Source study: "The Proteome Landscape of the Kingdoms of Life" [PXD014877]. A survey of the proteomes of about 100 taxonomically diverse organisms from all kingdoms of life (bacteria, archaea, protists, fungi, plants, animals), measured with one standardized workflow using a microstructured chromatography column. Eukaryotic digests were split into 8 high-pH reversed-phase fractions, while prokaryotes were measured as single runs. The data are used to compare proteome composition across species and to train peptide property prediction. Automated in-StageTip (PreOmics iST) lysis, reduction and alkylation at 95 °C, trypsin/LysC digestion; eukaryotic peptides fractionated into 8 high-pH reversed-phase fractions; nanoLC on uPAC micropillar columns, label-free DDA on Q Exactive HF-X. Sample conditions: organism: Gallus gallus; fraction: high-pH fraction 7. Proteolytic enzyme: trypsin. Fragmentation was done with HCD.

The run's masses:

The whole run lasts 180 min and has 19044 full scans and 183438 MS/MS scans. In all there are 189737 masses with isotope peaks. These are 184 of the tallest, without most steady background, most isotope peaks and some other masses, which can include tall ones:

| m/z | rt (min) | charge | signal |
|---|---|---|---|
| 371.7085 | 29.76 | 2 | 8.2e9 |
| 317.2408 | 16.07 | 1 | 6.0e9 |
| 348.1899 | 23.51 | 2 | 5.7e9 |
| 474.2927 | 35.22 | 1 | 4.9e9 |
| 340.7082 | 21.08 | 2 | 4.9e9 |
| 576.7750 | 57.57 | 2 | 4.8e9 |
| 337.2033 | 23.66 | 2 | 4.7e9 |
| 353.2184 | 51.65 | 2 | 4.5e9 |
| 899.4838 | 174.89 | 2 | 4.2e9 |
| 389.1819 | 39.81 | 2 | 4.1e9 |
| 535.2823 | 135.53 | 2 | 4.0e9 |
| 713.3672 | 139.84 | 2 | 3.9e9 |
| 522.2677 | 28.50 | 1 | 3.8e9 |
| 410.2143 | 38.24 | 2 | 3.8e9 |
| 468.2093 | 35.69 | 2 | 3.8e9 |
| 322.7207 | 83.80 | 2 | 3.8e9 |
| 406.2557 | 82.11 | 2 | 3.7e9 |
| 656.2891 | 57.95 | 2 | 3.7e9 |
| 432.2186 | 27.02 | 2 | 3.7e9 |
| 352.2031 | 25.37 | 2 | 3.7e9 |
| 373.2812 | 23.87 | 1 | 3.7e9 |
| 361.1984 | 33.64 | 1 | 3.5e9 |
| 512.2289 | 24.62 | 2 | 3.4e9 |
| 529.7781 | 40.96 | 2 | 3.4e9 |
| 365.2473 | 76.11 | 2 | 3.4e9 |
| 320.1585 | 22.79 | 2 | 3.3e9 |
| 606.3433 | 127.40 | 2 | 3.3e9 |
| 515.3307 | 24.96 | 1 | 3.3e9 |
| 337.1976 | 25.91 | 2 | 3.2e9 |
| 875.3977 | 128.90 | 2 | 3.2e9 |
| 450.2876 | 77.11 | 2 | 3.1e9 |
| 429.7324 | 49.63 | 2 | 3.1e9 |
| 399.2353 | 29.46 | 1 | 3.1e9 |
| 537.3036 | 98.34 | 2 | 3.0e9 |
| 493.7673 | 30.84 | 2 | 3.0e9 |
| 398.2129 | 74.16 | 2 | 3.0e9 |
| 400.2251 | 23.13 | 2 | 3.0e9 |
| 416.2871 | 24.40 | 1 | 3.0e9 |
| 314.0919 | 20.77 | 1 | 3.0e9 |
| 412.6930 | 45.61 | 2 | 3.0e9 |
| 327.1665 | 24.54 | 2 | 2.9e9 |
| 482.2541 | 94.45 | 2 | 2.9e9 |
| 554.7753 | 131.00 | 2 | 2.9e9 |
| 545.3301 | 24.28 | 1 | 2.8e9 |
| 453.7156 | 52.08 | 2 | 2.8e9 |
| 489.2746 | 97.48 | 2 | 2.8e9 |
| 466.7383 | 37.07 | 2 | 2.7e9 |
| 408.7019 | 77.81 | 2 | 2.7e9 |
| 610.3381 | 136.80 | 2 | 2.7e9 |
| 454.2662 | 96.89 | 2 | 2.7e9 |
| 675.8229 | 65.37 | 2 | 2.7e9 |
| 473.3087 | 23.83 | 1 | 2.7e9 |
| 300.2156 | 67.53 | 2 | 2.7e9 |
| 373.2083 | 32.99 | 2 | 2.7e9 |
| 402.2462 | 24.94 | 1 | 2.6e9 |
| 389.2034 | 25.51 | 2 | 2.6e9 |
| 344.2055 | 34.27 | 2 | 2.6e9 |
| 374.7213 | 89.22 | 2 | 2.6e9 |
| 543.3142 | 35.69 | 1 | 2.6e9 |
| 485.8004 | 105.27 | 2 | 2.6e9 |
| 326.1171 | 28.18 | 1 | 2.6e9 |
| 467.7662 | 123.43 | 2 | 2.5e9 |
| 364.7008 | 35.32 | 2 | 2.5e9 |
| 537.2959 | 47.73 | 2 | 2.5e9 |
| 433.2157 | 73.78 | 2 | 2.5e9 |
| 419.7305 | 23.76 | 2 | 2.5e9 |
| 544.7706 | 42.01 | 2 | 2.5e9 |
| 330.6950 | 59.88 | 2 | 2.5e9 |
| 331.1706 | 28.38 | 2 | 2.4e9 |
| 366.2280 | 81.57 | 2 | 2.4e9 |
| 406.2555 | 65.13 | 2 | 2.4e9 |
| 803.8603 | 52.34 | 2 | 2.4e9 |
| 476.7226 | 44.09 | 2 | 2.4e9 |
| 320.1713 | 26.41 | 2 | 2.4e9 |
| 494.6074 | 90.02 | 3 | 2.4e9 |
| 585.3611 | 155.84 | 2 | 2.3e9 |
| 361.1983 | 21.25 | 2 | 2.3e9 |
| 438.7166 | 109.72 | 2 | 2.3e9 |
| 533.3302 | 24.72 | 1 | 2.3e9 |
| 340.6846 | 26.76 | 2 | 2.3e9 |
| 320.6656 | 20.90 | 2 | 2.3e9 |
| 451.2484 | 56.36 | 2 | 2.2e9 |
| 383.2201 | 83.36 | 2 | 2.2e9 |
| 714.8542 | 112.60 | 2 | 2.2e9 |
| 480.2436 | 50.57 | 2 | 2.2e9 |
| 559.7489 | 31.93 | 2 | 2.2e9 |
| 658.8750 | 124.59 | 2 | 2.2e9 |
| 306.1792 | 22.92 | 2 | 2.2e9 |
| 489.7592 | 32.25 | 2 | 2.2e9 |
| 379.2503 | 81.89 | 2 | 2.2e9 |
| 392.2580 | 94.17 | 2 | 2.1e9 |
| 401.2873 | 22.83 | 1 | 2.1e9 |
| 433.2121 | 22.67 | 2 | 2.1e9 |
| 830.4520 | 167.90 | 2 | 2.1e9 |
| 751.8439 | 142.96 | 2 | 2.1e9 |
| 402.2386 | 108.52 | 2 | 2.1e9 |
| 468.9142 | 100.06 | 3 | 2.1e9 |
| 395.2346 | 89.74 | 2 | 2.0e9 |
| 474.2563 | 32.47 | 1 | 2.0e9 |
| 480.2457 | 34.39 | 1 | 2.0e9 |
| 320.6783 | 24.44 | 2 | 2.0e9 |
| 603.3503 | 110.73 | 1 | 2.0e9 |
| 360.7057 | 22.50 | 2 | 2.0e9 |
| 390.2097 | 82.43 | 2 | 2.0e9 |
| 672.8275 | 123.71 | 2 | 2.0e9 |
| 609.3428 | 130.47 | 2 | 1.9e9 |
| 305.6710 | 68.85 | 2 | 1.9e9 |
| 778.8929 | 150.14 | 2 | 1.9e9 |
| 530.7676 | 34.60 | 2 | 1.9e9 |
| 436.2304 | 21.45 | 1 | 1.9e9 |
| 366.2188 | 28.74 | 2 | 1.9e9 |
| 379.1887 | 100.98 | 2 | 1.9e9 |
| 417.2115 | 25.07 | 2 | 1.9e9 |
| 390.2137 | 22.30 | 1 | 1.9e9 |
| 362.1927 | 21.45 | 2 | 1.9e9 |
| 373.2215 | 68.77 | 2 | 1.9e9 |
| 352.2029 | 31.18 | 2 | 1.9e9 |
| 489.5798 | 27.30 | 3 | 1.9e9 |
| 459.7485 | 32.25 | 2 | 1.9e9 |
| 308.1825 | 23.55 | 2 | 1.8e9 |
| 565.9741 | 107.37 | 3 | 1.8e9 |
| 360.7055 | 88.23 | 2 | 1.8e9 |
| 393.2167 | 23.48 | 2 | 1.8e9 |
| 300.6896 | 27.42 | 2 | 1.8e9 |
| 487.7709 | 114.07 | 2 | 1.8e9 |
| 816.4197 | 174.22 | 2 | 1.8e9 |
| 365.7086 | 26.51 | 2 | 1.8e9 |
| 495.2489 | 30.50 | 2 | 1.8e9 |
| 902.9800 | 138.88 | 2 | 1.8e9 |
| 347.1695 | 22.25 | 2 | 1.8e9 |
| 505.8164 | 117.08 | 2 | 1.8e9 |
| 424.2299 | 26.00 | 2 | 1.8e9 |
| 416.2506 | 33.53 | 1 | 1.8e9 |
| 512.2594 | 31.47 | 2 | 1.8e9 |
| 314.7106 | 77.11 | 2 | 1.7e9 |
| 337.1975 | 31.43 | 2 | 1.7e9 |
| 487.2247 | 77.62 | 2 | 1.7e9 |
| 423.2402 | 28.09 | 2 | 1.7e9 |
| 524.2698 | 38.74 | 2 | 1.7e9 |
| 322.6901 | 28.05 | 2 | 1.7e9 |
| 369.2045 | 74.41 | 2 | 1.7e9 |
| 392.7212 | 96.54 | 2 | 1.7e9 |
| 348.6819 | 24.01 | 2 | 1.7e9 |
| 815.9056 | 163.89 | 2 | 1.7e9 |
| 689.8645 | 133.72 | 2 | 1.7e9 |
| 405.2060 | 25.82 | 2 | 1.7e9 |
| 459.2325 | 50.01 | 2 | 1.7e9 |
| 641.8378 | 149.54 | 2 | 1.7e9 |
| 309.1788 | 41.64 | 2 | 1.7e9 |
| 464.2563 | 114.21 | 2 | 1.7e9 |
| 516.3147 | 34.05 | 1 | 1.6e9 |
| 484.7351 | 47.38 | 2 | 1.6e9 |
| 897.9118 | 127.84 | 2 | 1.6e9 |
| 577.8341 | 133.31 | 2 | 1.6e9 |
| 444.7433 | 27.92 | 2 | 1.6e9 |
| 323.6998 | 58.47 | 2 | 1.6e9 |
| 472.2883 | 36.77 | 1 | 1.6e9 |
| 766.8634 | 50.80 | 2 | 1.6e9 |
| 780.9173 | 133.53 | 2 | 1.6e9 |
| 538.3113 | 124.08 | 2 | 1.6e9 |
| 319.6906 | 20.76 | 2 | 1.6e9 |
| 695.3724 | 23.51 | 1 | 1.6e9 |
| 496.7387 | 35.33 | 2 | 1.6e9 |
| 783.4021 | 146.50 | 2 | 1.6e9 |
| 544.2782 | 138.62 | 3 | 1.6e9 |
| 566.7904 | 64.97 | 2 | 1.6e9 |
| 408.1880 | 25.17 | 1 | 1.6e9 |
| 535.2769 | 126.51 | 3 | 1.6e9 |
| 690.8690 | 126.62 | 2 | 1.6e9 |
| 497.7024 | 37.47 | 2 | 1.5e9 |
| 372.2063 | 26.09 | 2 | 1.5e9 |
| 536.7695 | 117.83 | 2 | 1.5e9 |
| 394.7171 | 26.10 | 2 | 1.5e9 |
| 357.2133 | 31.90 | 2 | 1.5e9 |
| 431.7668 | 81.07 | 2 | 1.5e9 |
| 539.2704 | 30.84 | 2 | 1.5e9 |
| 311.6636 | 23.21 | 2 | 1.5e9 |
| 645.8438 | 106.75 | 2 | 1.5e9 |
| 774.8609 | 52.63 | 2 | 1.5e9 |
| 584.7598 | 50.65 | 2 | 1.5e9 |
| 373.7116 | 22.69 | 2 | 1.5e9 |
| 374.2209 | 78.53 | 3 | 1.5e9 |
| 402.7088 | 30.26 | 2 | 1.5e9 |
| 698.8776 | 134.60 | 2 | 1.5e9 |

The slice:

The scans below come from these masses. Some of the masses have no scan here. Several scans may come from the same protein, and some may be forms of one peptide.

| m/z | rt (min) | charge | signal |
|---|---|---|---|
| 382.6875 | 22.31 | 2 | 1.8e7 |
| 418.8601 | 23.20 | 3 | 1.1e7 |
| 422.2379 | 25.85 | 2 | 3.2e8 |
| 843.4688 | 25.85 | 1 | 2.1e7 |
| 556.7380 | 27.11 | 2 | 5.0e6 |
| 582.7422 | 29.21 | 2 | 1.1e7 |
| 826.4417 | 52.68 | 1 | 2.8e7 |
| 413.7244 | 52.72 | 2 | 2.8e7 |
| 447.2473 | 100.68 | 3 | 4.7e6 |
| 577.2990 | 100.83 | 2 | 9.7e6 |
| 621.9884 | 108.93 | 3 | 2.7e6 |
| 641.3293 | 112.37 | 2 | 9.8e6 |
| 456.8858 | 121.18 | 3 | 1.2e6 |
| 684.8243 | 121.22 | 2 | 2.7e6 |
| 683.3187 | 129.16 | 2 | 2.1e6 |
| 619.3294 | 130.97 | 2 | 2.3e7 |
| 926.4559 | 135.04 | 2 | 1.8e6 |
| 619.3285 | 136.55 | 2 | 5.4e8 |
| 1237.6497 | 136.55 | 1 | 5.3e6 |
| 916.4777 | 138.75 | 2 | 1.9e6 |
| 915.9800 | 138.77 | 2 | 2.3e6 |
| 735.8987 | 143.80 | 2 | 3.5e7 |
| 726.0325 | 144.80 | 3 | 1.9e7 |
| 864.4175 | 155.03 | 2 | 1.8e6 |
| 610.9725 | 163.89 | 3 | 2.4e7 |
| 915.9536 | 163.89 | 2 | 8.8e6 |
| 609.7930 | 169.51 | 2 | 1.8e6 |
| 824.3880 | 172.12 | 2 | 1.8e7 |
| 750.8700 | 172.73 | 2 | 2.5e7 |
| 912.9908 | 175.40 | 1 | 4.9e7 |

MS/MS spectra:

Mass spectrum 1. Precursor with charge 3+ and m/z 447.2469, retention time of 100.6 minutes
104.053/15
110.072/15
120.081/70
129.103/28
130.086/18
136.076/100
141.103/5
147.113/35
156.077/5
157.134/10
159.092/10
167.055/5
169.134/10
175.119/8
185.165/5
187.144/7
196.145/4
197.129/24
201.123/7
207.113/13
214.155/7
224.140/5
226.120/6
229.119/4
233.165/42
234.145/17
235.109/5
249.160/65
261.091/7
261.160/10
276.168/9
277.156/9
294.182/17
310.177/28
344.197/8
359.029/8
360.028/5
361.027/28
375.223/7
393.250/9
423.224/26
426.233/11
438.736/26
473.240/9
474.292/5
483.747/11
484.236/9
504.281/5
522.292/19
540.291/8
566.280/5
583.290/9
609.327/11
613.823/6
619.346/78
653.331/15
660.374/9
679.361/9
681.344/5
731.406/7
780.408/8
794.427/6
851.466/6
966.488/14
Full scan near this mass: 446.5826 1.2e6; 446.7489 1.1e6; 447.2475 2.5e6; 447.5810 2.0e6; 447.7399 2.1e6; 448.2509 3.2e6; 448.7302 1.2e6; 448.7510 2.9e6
Fragment ions:
mz,ion
147.113,y1
966.488,y9
483.747,y9²⁺
613.823,y11²⁺
261.160,b2
851.466,b7
426.233,b7²⁺
540.291,b9²⁺
129.103,y1-H2O
130.086,y1-NH3
233.165,a2
110.072,imm(H)
120.081,imm(F)
159.092,imm(W)
Sequences that fit:
1) IFIGHWPIDGGK: very low, 35%
2) LFLLDSLNNYK: very low, 25%
More than one peptide fits the precursor and some of the fragments.
From: Terpenoid cyclases/Protein prenyltransferases superfamily protein (AN1_LOCUS3241, A0A654EEK8, Arabidopsis thaliana), if the peptide is right

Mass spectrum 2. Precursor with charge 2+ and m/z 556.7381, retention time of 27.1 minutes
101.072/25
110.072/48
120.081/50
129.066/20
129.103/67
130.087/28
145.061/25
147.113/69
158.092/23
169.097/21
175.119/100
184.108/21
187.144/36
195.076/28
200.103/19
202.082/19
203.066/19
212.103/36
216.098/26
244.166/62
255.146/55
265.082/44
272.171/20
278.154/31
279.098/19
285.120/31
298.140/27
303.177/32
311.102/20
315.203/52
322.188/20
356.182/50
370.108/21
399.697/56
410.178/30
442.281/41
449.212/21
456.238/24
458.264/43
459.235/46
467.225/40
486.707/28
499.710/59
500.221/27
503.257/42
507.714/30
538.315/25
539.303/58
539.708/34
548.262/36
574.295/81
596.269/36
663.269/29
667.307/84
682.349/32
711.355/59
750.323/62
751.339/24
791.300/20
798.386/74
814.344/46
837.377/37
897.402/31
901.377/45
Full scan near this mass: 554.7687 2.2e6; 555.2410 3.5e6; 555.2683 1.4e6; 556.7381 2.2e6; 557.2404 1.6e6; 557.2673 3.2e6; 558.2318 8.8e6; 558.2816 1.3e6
Fragment ions:
mz,ion
175.119,y1
467.225,y3
596.269,y4
667.307,y5
814.344,y6
901.377,y7
212.103,b2
158.092,y1-NH3
449.212,y3-H2O
837.377,y7-CH4SO
195.076,b2-NH3
791.300,b7-H2O
184.108,a2
Sequences that fit:
1) NPSM(ox)AEYER: very high, 99%
From: E3 ubiquitin-protein ligase XIAP (BIRC8, A0A8V0YRF2)
Probably co-isolated: DSLSHAAEQR (2+), giving b2 203.066, y2 303.177, y4 503.257, y5 574.295, y6 711.355, y7 798.386

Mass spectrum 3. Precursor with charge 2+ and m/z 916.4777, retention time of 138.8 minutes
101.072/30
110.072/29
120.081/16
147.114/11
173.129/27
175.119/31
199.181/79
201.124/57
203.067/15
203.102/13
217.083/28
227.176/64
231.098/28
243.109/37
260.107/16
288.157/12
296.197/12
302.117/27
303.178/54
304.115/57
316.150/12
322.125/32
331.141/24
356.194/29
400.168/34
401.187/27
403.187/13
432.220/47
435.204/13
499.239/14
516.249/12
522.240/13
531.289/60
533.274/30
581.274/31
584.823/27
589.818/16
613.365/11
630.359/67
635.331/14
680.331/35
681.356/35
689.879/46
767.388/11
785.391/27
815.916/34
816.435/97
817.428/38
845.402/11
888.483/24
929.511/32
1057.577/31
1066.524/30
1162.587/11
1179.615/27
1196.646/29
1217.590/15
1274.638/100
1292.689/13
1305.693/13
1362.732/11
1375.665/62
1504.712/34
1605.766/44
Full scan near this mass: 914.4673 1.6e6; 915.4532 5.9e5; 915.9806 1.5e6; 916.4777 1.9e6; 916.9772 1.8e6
Fragment ions:
mz,ion
322.125,y3
435.204,y4
522.240,y5
635.331,y6
1362.732,y12
243.109,b2
356.194,b3
217.083,y2-H2O
304.115,y3-H2O
817.428,y8-H2O
581.274,b5-NH3
680.331,b6-NH3
1066.524,b9-H2O
1179.615,b10-H2O
1292.689,b11-H2O
101.072,a1
288.157,internal SLS
316.150,internal LSD
403.187,internal SLSD
Sequences that fit:
1) QNLNQVK(cm)NSLLSLSDT: low, 40%
From: Eukaryotic translation initiation factor 3 subunit M (EIF3M, Q5ZJ64), if the peptide is right

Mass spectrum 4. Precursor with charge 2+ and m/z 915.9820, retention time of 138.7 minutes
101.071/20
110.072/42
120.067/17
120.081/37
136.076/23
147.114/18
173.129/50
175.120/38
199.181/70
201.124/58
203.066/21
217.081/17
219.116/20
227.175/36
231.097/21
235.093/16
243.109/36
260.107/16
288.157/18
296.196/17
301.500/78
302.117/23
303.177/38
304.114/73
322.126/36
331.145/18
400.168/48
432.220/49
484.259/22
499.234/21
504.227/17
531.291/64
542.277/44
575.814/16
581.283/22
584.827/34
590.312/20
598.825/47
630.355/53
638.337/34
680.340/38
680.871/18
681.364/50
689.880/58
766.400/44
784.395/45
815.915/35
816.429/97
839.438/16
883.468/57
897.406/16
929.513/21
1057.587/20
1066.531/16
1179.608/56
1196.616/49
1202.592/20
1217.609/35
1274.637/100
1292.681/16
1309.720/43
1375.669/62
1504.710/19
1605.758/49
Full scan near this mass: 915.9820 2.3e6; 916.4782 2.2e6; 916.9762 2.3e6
Fragment ions:
mz,ion
120.067,y1
235.093,y2
322.126,y3
681.364,y12²⁺
243.109,b2
542.277,b9²⁺
1196.616,b10
598.825,b10²⁺
1309.720,b11
217.081,y2-H2O
304.114,y3-H2O
504.227,y5-H2O
680.340,b6-NH3
1066.531,b9-NH3
1179.608,b10-NH3
590.312,b10-NH3²⁺
1292.681,b11-NH3
689.880,b12-H2O²⁺
101.071,a1
288.157,internal SLS
Sequences that fit:
1) QNLNQVK(cam)NSLLSLSDT: moderate, 70%
From: Eukaryotic translation initiation factor 3 subunit M (EIF3M, Q5ZJ64), if the peptide is right

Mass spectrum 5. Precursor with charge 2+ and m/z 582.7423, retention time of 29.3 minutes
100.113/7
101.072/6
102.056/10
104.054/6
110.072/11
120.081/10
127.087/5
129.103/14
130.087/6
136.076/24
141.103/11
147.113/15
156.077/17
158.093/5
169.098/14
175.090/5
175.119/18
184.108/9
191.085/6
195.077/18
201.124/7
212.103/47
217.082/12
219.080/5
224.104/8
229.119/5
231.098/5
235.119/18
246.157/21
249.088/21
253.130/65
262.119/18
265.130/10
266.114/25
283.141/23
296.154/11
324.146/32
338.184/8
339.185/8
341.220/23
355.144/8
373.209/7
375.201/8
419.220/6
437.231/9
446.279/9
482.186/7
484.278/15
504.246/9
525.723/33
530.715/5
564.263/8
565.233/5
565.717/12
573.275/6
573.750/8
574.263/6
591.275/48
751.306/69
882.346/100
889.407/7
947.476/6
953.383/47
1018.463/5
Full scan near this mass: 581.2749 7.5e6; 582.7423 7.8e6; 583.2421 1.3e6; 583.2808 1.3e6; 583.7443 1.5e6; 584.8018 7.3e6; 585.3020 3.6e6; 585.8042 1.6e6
Fragment ions:
mz,ion
175.119,y1
246.157,y2
375.201,y3
504.246,y4
591.275,y5
751.306,y6
882.346,y7
953.383,y8
525.723,y9²⁺
212.103,b2
283.141,b3
158.093,y1-NH3
195.077,b2-NH3
265.130,b3-H2O
266.114,b3-NH3
184.108,a2
141.103,internal PA-CO
169.098,internal PA
217.082,internal SE
102.056,imm(E)
104.054,imm(M)
Sequences that fit:
1) NPAMC(cam)SEEAR: very high, 99%
From: E3 ubiquitin-protein ligase XIAP (BIRC8, A0A8V0YRF2)

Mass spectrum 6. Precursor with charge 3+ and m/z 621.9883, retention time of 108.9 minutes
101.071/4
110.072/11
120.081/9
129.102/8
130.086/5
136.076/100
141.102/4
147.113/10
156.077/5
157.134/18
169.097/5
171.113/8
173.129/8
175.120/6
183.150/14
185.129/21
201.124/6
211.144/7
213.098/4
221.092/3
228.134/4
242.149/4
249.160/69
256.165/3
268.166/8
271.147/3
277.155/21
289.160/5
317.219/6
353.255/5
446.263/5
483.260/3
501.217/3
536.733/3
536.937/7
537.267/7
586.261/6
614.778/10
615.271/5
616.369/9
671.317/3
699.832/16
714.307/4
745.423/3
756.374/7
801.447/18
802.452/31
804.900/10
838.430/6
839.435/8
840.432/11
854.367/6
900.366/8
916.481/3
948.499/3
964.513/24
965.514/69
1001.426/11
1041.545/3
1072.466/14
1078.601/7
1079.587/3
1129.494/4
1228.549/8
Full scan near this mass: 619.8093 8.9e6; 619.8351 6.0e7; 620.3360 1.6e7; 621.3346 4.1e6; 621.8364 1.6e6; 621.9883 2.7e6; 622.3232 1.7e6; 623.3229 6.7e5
Fragment ions:
mz,ion
175.120,y1
289.160,y2
586.261,y4
714.307,y5
900.366,y7
1001.426,y8
501.217,y8²⁺
1072.466,y9
536.733,y9²⁺
1228.549,y11
614.778,y11²⁺
671.317,y12²⁺
699.832,y13²⁺
756.374,y14²⁺
804.900,y15²⁺
536.937,y15³⁺
840.432,y16²⁺
185.129,b2
256.165,b3
157.134,a2
228.134,internal GIG
268.166,internal PLG
101.071,imm(Q)
110.072,imm(H)
537.267,y15³⁺ M+1
Sequences that fit:
1) ALAPLGIGVATGEQC(cam)HNR: very high, 99%
From: Mitochondrial enolase superfamily member 1 (ENOSF1, Q2KIA9, Bos taurus)
Probably co-isolated: YLYGQGLEGLK (2+), giving y1 147.113, b2 277.155, y3 317.219, y4 446.263, y6 616.369, y8 801.447, y9 964.513

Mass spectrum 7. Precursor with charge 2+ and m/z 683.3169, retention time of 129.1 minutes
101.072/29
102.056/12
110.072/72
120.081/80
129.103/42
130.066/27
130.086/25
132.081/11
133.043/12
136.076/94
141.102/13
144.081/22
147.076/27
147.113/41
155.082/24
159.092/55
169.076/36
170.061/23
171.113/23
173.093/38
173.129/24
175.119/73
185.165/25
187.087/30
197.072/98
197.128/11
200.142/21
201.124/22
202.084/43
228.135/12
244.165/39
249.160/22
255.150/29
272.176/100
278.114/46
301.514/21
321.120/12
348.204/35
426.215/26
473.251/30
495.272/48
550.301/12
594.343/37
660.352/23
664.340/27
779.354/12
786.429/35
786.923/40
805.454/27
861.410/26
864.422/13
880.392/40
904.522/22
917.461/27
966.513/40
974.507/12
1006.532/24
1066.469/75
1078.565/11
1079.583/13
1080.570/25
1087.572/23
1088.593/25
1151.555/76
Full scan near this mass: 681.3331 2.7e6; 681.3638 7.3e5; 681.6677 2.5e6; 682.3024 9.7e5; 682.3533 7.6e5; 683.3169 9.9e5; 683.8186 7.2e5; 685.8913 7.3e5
Fragment ions:
mz,ion
147.113,y1
864.422,y7
1066.469,y9
129.103,y1-H2O
130.086,y1-NH3
272.176,a2
159.092,imm(W)
Sequences that fit:
1) WISDWN(deam)LSTDK: low, 55%
From: Eukaryotic translation initiation factor 3 subunit M (EIF3M, Q5ZJ64), if the peptide is right

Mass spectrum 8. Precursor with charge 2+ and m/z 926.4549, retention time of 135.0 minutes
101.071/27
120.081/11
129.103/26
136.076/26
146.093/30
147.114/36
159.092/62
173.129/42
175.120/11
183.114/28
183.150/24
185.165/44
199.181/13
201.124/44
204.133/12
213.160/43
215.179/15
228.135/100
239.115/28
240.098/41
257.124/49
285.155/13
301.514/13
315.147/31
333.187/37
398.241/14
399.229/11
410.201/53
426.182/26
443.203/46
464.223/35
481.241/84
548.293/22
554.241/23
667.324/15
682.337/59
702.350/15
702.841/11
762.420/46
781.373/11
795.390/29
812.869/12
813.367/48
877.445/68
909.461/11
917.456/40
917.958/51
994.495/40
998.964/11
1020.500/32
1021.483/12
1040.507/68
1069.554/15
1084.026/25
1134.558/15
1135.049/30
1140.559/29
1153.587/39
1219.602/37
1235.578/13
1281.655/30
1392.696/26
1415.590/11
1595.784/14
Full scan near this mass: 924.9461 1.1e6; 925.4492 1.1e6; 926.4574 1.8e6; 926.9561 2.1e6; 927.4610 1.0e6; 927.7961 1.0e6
Fragment ions:
mz,ion
147.114,y1
333.187,y2
548.293,y4
762.420,y6
877.445,y7
1040.507,y8
1153.587,y9
1281.655,y10
1595.784,y12
257.124,b2
443.203,b3
129.103,y1-H2O
1392.696,y11-NH3
239.115,b2-H2O
240.098,b2-NH3
426.182,b3-NH3
554.241,b4-NH3
795.390,b6-NH3
101.071,a1
917.456,precursor-H2O²⁺
917.958,precursor-NH3²⁺
228.135,internal LN
315.147,internal QW
136.076,imm(Y)
159.092,imm(W)
Sequences that fit:
1) QQWQQLYDTLNTWK: very high, 99%
From: Eukaryotic translation initiation factor 3 subunit M (EIF3M, Q5ZJ64)

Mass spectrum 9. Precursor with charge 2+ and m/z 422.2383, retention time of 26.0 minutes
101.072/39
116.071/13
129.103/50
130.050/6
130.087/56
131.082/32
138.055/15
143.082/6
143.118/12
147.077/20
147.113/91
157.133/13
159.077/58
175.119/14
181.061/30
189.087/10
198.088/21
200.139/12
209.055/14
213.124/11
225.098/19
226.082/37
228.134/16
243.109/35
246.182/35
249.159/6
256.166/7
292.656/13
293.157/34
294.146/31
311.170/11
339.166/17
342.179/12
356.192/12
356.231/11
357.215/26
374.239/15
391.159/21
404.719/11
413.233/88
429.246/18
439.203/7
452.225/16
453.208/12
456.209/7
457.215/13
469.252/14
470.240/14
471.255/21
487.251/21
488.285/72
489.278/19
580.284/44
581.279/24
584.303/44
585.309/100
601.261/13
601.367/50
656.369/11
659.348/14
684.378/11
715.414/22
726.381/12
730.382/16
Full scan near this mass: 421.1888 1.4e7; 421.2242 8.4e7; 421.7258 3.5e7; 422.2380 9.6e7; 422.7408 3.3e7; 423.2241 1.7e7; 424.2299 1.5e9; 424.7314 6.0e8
Fragment ions:
mz,ion
147.113,y1
246.182,y2
374.239,y3
488.285,y4
601.367,y5
715.414,y6
243.109,b2
356.192,b3
470.240,b4
129.103,y1-H2O
130.087,y1-NH3
356.231,y3-H2O
357.215,y3-NH3
471.255,y4-NH3
225.098,b2-H2O
226.082,b2-NH3
339.166,b3-NH3
452.225,b4-H2O
453.208,b4-NH3
580.284,b5-H2O
101.072,a1
413.233,precursor-H2O²⁺
200.139,internal NL-CO
228.134,internal NL
342.179,internal NLN
Sequences that fit:
1) QNLNQVK: very high, 99%
From: Eukaryotic translation initiation factor 3 subunit M (EIF3M, Q5ZJ64)

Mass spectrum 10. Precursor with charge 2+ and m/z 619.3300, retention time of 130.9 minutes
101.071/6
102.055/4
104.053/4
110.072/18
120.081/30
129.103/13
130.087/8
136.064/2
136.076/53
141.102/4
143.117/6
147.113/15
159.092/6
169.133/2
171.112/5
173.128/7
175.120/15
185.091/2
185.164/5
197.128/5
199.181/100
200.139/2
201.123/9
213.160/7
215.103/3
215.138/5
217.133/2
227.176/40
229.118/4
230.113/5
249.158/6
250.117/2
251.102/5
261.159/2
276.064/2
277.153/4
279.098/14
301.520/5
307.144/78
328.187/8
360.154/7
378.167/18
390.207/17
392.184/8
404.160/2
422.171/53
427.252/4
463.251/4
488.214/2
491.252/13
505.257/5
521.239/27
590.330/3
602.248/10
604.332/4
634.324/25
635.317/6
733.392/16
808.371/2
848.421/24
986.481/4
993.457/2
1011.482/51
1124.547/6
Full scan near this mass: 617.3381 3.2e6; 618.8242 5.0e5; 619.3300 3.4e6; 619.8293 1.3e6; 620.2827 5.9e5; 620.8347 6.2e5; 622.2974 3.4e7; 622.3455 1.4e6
Fragment ions:
mz,ion
147.113,y1
307.144,y2
422.171,y3
521.239,y4
634.324,y5
733.392,y6
848.421,y7
1011.482,y8
227.176,b2
604.332,b5
129.103,y1-H2O
130.087,y1-NH3
404.160,y3-H2O
199.181,a2
185.164,internal VL-CO
213.160,internal VL
215.103,internal DV
249.158,internal LY-CO
251.102,internal YD-CO
276.064,internal DC(cam)
277.153,internal LY
279.098,internal YD
328.187,internal DVL
378.167,internal YDV
392.184,internal LYD
427.252,internal DVLV
491.252,internal LYDV
136.076,imm(Y)
Sequences that fit:
1) LLYDVLVDC(cam)K: very high, 99%
From: Eukaryotic translation initiation factor 3 subunit M (EIF3M, Q5ZJ64)

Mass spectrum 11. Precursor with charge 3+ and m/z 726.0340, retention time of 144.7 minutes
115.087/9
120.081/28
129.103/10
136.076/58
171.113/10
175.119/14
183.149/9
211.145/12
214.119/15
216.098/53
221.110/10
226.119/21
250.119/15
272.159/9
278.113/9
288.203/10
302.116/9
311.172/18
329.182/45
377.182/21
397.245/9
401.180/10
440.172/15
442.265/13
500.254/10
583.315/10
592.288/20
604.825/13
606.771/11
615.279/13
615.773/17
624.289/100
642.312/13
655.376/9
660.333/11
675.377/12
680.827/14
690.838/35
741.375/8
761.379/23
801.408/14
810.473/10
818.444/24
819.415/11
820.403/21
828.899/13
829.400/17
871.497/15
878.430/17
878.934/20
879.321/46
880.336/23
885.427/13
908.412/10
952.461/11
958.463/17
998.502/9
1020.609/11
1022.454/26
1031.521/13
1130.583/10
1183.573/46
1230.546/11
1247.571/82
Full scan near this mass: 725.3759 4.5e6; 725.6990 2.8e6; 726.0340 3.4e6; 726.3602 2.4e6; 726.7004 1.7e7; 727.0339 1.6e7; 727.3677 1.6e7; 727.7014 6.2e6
Fragment ions:
mz,ion
175.119,y1
675.377,y7
871.497,y9
1031.521,y10
642.312,y12²⁺
690.838,y13²⁺
828.899,y15²⁺
878.430,y16²⁺
171.113,b2
272.159,b3
829.400,b15²⁺
908.412,b17²⁺
329.182,y7-H2O²⁺
120.081,imm(F)
878.934,y16²⁺ M+1
Sequences that fit:
1) LGTFVEFPHDC(cam)PVSASALAR picked at isotope +2: very high, 99%
From: E3 ubiquitin-protein ligase XIAP (BIRC8, A0A8V0YRF2)

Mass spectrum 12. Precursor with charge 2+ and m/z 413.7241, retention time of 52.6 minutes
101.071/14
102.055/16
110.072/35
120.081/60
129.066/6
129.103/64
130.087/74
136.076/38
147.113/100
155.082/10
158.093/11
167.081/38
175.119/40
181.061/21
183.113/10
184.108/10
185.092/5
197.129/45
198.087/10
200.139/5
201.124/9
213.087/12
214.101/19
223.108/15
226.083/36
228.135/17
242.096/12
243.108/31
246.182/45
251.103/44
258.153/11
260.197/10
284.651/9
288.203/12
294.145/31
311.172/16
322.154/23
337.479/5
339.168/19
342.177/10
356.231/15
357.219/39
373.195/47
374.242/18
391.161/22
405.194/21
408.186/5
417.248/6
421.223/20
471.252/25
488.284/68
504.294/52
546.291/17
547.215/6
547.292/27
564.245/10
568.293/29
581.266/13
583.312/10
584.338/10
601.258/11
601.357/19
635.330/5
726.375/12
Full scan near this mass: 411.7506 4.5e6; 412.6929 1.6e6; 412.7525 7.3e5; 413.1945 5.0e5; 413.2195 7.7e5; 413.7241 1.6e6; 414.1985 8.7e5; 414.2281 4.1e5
Relative to scan 9, this peptide measures about 17.03 Da lighter. Recurring here: that scan's y1, y2, y3 and y4. Moved by the same mass: scan 9's b2 to 226.083, b3 to 339.168.
Fragment ions:
mz,ion
147.113,y1
246.182,y2
374.242,y3
488.284,y4
226.083,b2
339.168,b3
581.266,b5
129.103,y1-H2O
130.087,y1-NH3
356.231,y3-H2O
357.219,y3-NH3
471.252,y4-NH3
584.338,y5-NH3
564.245,b5-NH3
198.087,a2
311.172,a3
342.177,internal NLN
101.071,imm(Q)
Sequences that fit:
1) (pyro)-QNLNQVK: very high, 98%
From: Eukaryotic translation initiation factor 3 subunit M (EIF3M, Q5ZJ64)

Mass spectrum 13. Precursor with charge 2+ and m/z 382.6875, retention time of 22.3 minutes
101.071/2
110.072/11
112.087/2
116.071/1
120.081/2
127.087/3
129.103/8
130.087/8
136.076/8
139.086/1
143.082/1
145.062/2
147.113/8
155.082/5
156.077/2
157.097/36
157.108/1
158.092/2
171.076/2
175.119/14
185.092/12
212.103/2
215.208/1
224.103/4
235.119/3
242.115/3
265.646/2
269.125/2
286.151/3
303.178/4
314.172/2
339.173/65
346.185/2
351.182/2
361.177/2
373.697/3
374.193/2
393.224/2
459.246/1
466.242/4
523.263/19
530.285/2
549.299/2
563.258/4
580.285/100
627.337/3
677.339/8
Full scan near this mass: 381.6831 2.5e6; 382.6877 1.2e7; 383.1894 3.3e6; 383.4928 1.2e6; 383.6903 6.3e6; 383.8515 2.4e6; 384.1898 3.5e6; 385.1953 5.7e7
Fragment ions:
mz,ion
175.119,y1
303.178,y2
466.242,y3
523.263,y4
580.285,y5
677.339,y6
339.173,y6²⁺
185.092,b2
242.115,b3
157.108,y1-H2O
158.092,y1-NH3
286.151,y2-NH3
563.258,y5-NH3
224.103,b3-H2O
157.097,a2
127.087,internal PG-CO
155.082,internal PG
212.103,internal PGG
101.071,imm(Q)
112.087,imm(R-NH3)
136.076,imm(Y)
Sequences that fit:
1) SPGGYQR: very high, 99%
From: M-phase specific PLK1 interacting protein (MPLKIP, A0A8V0YX85)

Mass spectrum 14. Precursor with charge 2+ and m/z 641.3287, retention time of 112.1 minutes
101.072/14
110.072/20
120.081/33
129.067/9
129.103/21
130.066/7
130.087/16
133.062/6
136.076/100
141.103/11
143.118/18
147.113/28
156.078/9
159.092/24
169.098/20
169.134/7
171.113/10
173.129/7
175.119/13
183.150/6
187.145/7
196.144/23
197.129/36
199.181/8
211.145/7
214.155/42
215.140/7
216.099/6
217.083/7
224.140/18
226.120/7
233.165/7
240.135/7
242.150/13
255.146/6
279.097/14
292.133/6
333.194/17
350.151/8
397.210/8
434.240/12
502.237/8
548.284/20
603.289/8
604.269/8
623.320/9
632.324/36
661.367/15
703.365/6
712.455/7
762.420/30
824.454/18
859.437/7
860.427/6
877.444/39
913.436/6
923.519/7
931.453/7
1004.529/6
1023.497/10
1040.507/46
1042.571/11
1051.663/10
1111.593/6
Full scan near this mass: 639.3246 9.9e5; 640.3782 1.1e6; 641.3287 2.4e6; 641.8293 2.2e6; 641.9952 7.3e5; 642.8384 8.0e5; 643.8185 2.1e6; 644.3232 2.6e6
Relative to scan 8, the neutral mass is about 570.25 Da lighter. Shared peaks include that scan's y1, y2, y4, y6, y7 and y8.
Fragment ions:
mz,ion
147.113,y1
333.194,y2
434.240,y3
548.284,y4
661.367,y5
762.420,y6
877.444,y7
1040.507,y8
242.150,b2
129.103,y1-H2O
130.087,y1-NH3
859.437,y7-H2O
860.427,y7-NH3
224.140,b2-H2O
502.237,b4-H2O
604.269,b5-NH3
931.453,b8-H2O
101.072,a1
214.155,a2
632.324,precursor-H2O²⁺
187.145,internal TL-CO
197.129,internal TL-H2O
215.140,internal TL
216.099,internal NT
217.083,internal DT
279.097,internal YD
136.076,imm(Y)
159.092,imm(W)
Sequences that fit:
1) QLYDTLNTWK: very high, 99%
From: Eukaryotic translation initiation factor 3 subunit M (EIF3M, Q5ZJ64)

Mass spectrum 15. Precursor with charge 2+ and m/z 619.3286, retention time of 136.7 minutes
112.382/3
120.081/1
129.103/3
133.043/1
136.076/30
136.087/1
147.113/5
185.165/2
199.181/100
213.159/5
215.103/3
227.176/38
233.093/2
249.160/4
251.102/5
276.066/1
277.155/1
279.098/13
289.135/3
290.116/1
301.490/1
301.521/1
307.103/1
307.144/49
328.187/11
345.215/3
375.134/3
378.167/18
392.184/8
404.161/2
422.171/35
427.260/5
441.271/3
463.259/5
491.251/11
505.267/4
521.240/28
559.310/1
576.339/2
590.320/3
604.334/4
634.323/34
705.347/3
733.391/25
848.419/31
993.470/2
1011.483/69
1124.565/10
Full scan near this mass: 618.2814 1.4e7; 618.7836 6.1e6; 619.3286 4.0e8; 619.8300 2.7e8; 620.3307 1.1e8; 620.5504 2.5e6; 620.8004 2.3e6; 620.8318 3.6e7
Same precursor as scan 10, but 6 min later. The peaks in common include scan 10's y1, y2, y3, y4, y5, y6, y7 and y8.
Fragment ions:
mz,ion
147.113,y1
307.144,y2
422.171,y3
521.240,y4
634.323,y5
733.391,y6
848.419,y7
1011.483,y8
1124.565,y9
227.176,b2
505.267,b4
604.334,b5
129.103,y1-H2O
289.135,y2-H2O
290.116,y2-NH3
404.161,y3-H2O
993.470,y8-H2O
199.181,a2
576.339,a5
185.165,internal VL-CO
213.159,internal VL
215.103,internal DV
249.160,internal LY-CO
251.102,internal YD-CO
276.066,internal DC(cam)
277.155,internal LY
279.098,internal YD
328.187,internal DVL
375.134,internal VDC(cam)
378.167,internal YDV
392.184,internal LYD
491.251,internal LYDV
133.043,imm(C(cam))
136.076,imm(Y)
Sequences that fit:
1) LLYDVLVDC(cam)K: very high, 99%
From: Eukaryotic translation initiation factor 3 subunit M (EIF3M, Q5ZJ64)

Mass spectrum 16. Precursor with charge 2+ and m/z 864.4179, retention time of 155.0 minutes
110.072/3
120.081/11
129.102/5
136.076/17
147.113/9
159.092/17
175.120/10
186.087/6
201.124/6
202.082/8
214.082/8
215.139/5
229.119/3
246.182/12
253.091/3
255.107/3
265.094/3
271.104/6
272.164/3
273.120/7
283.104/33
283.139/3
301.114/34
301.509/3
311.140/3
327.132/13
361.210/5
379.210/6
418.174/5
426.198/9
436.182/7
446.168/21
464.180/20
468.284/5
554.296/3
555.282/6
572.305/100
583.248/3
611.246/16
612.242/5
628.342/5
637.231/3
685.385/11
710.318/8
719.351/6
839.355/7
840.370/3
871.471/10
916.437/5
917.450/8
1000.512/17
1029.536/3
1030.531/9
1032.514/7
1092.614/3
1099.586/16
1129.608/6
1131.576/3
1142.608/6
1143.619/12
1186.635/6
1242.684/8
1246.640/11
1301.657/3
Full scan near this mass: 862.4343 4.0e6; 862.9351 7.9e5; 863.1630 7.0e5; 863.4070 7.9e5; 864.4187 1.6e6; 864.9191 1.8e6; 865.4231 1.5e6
Fragment ions: none
Sequences that fit: no confident match

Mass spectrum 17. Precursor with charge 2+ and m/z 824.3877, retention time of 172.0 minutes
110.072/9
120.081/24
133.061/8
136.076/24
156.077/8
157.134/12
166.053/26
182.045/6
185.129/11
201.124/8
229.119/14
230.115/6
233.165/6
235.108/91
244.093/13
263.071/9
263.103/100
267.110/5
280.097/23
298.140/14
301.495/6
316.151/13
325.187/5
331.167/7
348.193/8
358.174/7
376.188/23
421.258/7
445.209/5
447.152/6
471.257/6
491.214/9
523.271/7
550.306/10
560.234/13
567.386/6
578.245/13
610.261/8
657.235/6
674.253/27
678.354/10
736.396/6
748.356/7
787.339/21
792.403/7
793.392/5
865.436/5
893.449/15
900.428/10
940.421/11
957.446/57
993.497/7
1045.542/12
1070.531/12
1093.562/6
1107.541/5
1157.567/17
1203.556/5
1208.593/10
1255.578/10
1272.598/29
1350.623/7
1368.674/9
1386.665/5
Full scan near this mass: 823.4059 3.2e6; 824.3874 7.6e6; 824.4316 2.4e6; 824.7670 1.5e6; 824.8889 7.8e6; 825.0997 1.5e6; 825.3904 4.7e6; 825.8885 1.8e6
Fragment ions:
mz,ion
166.053,y1
280.097,y2
674.253,y5
787.339,y6
900.428,y7
957.446,y8
1070.531,y9
1157.567,y10
1272.598,y11
263.103,b2
376.188,b3
491.214,b4
578.245,b5
748.356,b7
1368.674,b12
263.071,y2-NH3
610.261,y5-CH4SO
657.235,y5-NH3
893.449,y8-CH4SO
940.421,y8-NH3
1208.593,y11-CH4SO
1255.578,y11-NH3
358.174,b3-H2O
560.234,b5-H2O
1093.562,b10-H2O
235.108,a2
348.193,a3
201.124,internal SL
229.119,internal ID
267.110,internal HE
298.140,internal IDS-H2O
316.151,internal IDS
421.258,internal GLLH
110.072,imm(H)
120.081,imm(F)
Sequences that fit:
1) DFIDSLGLLHEQNM(ox): very high, 99%
From: Eukaryotic translation initiation factor 3 subunit M (EIF3M, Q5ZJ64)

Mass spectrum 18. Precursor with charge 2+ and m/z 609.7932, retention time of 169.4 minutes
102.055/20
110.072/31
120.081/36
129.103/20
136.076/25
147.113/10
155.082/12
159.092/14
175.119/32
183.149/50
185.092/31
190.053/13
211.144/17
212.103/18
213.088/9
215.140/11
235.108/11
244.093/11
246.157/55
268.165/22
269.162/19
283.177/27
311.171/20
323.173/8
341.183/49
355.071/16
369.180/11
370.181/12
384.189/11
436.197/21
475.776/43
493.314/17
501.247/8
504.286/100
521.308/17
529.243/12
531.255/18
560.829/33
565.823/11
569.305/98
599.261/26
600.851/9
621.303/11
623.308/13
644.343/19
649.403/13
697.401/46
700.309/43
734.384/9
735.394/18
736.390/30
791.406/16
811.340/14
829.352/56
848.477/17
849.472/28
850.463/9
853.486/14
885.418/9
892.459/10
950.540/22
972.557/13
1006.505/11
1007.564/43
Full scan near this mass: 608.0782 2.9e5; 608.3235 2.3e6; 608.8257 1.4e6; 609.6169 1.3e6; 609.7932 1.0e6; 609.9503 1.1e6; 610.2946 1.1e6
Fragment ions:
mz,ion
269.162,y2
384.189,y3
531.255,y4
644.343,y5
791.406,y6
892.459,y7
1006.505,y8
213.088,b2
185.092,a2
110.072,imm(H)
120.081,imm(F)
Sequences that fit:
1) DPNTFLFDHL: high, 90%
From: Eukaryotic translation initiation factor 3 subunit M (EIF3M, Q5ZJ64)

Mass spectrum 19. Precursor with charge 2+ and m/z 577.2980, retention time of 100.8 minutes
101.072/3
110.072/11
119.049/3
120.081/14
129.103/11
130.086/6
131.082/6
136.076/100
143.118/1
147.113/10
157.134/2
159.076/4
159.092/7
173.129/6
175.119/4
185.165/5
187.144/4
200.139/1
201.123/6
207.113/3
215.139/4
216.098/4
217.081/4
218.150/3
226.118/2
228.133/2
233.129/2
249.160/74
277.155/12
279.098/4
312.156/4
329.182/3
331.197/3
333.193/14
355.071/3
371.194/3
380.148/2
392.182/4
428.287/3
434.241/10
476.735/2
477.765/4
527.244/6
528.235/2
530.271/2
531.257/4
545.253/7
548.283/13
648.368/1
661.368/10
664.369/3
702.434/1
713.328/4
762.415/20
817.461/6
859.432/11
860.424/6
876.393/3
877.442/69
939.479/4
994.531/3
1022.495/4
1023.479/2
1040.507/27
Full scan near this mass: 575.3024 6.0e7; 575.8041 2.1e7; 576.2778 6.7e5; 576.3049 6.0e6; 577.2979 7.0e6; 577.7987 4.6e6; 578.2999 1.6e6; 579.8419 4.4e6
Against scan 14, this peptide measures about 128.06 Da lighter. The peaks in common include scan 14's y1, y2, y3, y4, y5, y6, y7 and y8.
Fragment ions:
mz,ion
147.113,y1
333.193,y2
434.241,y3
548.283,y4
661.368,y5
762.415,y6
877.442,y7
1040.507,y8
277.155,b2
392.182,b3
129.103,y1-H2O
130.086,y1-NH3
530.271,y4-H2O
531.257,y4-NH3
859.432,y7-H2O
860.424,y7-NH3
1022.495,y8-H2O
1023.479,y8-NH3
249.160,a2
187.144,internal TL-CO
200.139,internal LN-CO
215.139,internal TL
216.098,internal NT
217.081,internal DT
228.133,internal LN
279.098,internal YD
329.182,internal TLN
380.148,internal YDT
136.076,imm(Y)
159.092,imm(W)
Sequences that fit:
1) LYDTLNTWK: very high, 99%
From: Eukaryotic translation initiation factor 3 subunit M (EIF3M, Q5ZJ64)

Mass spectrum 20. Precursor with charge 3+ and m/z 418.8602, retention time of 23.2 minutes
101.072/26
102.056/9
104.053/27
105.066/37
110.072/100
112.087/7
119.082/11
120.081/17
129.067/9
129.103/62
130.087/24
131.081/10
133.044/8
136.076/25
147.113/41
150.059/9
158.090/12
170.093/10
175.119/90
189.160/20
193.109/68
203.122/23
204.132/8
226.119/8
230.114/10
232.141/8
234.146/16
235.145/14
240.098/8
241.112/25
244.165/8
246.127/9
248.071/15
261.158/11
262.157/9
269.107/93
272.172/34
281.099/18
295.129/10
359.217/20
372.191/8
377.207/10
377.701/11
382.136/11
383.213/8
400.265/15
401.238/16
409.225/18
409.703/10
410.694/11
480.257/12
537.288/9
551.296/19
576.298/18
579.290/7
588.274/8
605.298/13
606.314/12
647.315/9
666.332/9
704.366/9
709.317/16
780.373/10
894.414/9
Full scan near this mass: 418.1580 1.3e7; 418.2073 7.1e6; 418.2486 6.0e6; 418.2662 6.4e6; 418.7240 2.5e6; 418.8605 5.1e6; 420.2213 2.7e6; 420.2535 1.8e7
Fragment ions:
mz,ion
175.119,y1
272.172,y2
409.225,y3
537.288,y4
666.332,y5
780.373,y6
894.414,y7
248.071,b2
158.090,y1-NH3
101.072,imm(Q)
102.056,imm(E)
110.072,imm(H)
112.087,imm(R-NH3)
133.044,imm(C(cam))
Sequences that fit:
1) SC(cam)LNNEQHPR: very high, 99%
From: E3 ubiquitin-protein ligase XIAP (BIRC8, A0A8V0YRF2)

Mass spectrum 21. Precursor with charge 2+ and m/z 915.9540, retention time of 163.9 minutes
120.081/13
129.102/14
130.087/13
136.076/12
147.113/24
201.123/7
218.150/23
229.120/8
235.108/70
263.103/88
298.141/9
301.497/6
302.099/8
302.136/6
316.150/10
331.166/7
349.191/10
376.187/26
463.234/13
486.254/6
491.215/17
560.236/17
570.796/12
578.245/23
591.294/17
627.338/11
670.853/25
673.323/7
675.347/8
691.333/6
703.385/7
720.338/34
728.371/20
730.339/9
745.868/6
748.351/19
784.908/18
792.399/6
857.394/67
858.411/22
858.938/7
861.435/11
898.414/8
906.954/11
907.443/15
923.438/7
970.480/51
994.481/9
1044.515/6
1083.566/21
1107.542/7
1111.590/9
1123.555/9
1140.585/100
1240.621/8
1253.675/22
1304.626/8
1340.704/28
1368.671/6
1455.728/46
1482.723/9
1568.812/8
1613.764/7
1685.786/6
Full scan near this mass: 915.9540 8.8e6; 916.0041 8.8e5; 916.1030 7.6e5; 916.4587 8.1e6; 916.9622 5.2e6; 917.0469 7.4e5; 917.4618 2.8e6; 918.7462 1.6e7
Against scan 17, this peptide measures about 183.13 Da heavier. Shared peaks include that scan's b2, b3, b4, b5, b7 and b12. Shifted by that mass: scan 17's y1 to 349.191 (y3 here), y2 to 463.234 (y4 here), y5 to 857.394 (y7 here), y6 to 970.480 (y8 here), y7 to 1083.566 (y9 here).
Fragment ions:
mz,ion
147.113,y1
218.150,y2
349.191,y3
463.234,y4
591.294,y5
720.338,y6
857.394,y7
970.480,y8
1083.566,y9
1140.585,y10
570.796,y10²⁺
1253.675,y11
627.338,y11²⁺
1340.704,y12
670.853,y12²⁺
1455.728,y13
728.371,y13²⁺
1568.812,y14
784.908,y14²⁺
263.103,b2
376.187,b3
491.215,b4
578.245,b5
691.333,b6
748.351,b7
861.435,b8
1111.590,b10
1240.621,b11
1368.671,b12
1482.723,b13
1613.764,b14
129.102,y1-H2O
130.087,y1-NH3
201.123,y2-NH3
1123.555,y10-NH3
560.236,b5-H2O
673.323,b6-H2O
730.339,b7-H2O
235.108,a2
906.954,precursor-H2O²⁺
907.443,precursor-NH3²⁺
229.120,internal ID
298.141,internal IDS-H2O
316.150,internal IDS
120.081,imm(F)
Sequences that fit:
1) DFIDSLGLLHEQNMAK: very high, 99%
From: Eukaryotic translation initiation factor 3 subunit M (EIF3M, Q5ZJ64)

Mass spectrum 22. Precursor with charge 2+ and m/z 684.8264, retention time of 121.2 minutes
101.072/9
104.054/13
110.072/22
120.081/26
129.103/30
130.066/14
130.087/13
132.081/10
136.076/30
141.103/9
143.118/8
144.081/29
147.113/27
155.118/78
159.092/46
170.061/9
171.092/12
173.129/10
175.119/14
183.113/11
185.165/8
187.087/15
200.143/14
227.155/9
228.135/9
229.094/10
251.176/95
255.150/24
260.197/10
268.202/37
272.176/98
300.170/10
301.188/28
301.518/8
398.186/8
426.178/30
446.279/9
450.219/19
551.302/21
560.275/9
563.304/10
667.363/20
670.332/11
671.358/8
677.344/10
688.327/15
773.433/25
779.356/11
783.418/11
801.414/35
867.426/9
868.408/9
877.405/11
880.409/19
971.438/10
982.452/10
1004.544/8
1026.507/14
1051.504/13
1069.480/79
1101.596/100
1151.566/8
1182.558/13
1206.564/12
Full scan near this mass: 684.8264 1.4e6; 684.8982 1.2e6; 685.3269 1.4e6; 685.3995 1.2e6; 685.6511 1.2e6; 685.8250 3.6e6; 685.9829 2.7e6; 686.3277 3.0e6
Fragment ions:
mz,ion
147.113,y1
450.219,y4
563.304,y5
677.344,y6
867.426,y7
982.452,y8
1069.480,y9
1182.558,y10
300.170,b2
129.103,y1-H2O
130.087,y1-NH3
272.176,a2
159.092,imm(W)
Sequences that fit:
1) WISDW(kyn)NLSTDK: high, 90%
From: Eukaryotic translation initiation factor 3 subunit M (EIF3M, Q5ZJ64)

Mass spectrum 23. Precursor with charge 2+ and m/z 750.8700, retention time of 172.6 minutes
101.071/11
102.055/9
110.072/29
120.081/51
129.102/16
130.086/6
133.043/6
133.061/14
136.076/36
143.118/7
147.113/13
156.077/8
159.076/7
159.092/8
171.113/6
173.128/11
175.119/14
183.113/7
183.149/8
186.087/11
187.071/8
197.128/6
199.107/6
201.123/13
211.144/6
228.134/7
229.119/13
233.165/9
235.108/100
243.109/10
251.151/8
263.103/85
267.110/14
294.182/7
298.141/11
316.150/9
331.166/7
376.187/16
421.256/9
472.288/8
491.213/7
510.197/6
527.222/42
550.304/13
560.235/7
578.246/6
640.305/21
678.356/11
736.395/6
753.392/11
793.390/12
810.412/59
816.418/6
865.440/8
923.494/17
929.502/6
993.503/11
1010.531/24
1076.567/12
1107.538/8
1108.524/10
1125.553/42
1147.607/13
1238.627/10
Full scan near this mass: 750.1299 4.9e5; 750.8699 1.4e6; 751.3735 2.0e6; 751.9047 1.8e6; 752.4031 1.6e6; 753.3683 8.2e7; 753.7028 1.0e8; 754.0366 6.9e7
Relative to scan 21, the neutral mass is about 330.17 Da lighter. Recurring here: that scan's b2, b3, b4 and b5. Shifted by that mass: scan 21's y4 to 133.061 (y1 here), y7 to 527.222 (y4 here), y8 to 640.305 (y5 here), y9 to 753.392 (y6 here), y10 to 810.412 (y7 here).
Fragment ions:
mz,ion
133.061,y1
527.222,y4
640.305,y5
753.392,y6
810.412,y7
923.494,y8
1010.531,y9
1125.553,y10
1238.627,y11
263.103,b2
376.187,b3
491.213,b4
578.246,b5
243.109,y2-H2O
510.197,y4-NH3
793.390,y7-NH3
993.503,y9-NH3
1107.538,y10-H2O
1108.524,y10-NH3
560.235,b5-H2O
235.108,a2
143.118,internal LG-CO
171.113,internal LG
173.128,internal SL-CO
183.113,internal SL-H2O
201.123,internal SL
229.119,internal ID
251.151,internal LH
267.110,internal HE
298.141,internal IDS-H2O
316.150,internal IDS
421.256,internal GLLH
101.071,imm(Q)
102.055,imm(E)
110.072,imm(H)
120.081,imm(F)
Sequences that fit:
1) DFIDSLGLLHEQN: very high, 99%
From: Eukaryotic translation initiation factor 3 subunit M (EIF3M, Q5ZJ64)

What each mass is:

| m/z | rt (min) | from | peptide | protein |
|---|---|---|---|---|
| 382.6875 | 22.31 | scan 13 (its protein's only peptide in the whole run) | SPGGYQR | MPLKIP (rests on one peptide) |
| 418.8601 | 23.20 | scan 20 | SC(cam)LNNEQHPR | BIRC8 |
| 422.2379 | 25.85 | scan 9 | QNLNQVK | EIF3M |
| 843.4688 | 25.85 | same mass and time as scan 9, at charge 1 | QNLNQVK | EIF3M |
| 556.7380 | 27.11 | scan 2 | NPSM(ox)AEYER | BIRC8 |
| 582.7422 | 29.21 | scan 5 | NPAMC(cam)SEEAR | BIRC8 |
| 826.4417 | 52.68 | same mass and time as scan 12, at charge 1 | (pyro)-QNLNQVK | EIF3M |
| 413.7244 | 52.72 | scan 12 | (pyro)-QNLNQVK | EIF3M |
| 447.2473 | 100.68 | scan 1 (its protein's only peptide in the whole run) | IFIGHWPIDGGK (only a guess) | Terpenoid cyclases/Protein prenyltransferases superfamily protein (A0A654EEK8), if the peptide is right (rests on one peptide) |
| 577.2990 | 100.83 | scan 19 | LYDTLNTWK | EIF3M |
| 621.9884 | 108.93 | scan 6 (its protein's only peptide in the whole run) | ALAPLGIGVATGEQC(cam)HNR | ENOSF1 (rests on one peptide) |
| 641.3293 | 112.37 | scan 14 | QLYDTLNTWK | EIF3M |
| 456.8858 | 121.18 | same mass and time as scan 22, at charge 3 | WISDW(kyn)NLSTDK | EIF3M |
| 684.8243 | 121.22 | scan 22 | WISDW(kyn)NLSTDK | EIF3M |
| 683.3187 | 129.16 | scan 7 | WISDWN(deam)LSTDK (uncertain) | EIF3M, if the peptide is right |
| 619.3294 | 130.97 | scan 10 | LLYDVLVDC(cam)K | EIF3M |
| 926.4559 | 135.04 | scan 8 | QQWQQLYDTLNTWK | EIF3M |
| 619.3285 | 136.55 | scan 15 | LLYDVLVDC(cam)K | EIF3M |
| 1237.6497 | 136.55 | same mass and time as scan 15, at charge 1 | LLYDVLVDC(cam)K | EIF3M |
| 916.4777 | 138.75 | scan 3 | QNLNQVK(cm)NSLLSLSDT (only a guess) | EIF3M, if the peptide is right |
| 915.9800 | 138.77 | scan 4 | QNLNQVK(cam)NSLLSLSDT (uncertain) | EIF3M, if the peptide is right |
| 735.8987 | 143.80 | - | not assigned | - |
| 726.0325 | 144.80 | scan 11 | LGTFVEFPHDC(cam)PVSASALAR picked at isotope +2 | BIRC8 |
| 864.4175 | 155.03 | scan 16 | not assigned | - |
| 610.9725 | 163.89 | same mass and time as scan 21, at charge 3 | DFIDSLGLLHEQNMAK | EIF3M |
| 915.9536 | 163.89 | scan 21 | DFIDSLGLLHEQNMAK | EIF3M |
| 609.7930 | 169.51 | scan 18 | DPNTFLFDHL | EIF3M |
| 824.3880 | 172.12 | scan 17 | DFIDSLGLLHEQNM(ox) | EIF3M |
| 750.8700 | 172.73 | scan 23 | DFIDSLGLLHEQN | EIF3M |
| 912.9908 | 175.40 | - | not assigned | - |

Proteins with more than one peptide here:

- Scans 2, 5, 11 and 20: 4 peptides of E3 ubiquitin-protein ligase XIAP (BIRC8, A0A8V0YRF2). These scans cover residues 30-49, 155-164 and 248-266 of its 493 residues.
- Scans 8, 9, 10, 12, 14, 15, 17, 18, 19, 21, 22 and 23: 10 peptides of Eukaryotic translation initiation factor 3 subunit M (EIF3M, Q5ZJ64). These scans cover residues 150-160, 167-176, 214-223, 261-276 and 345-365 of its 374 residues. Scans 3, 4 and 7 may belong here too.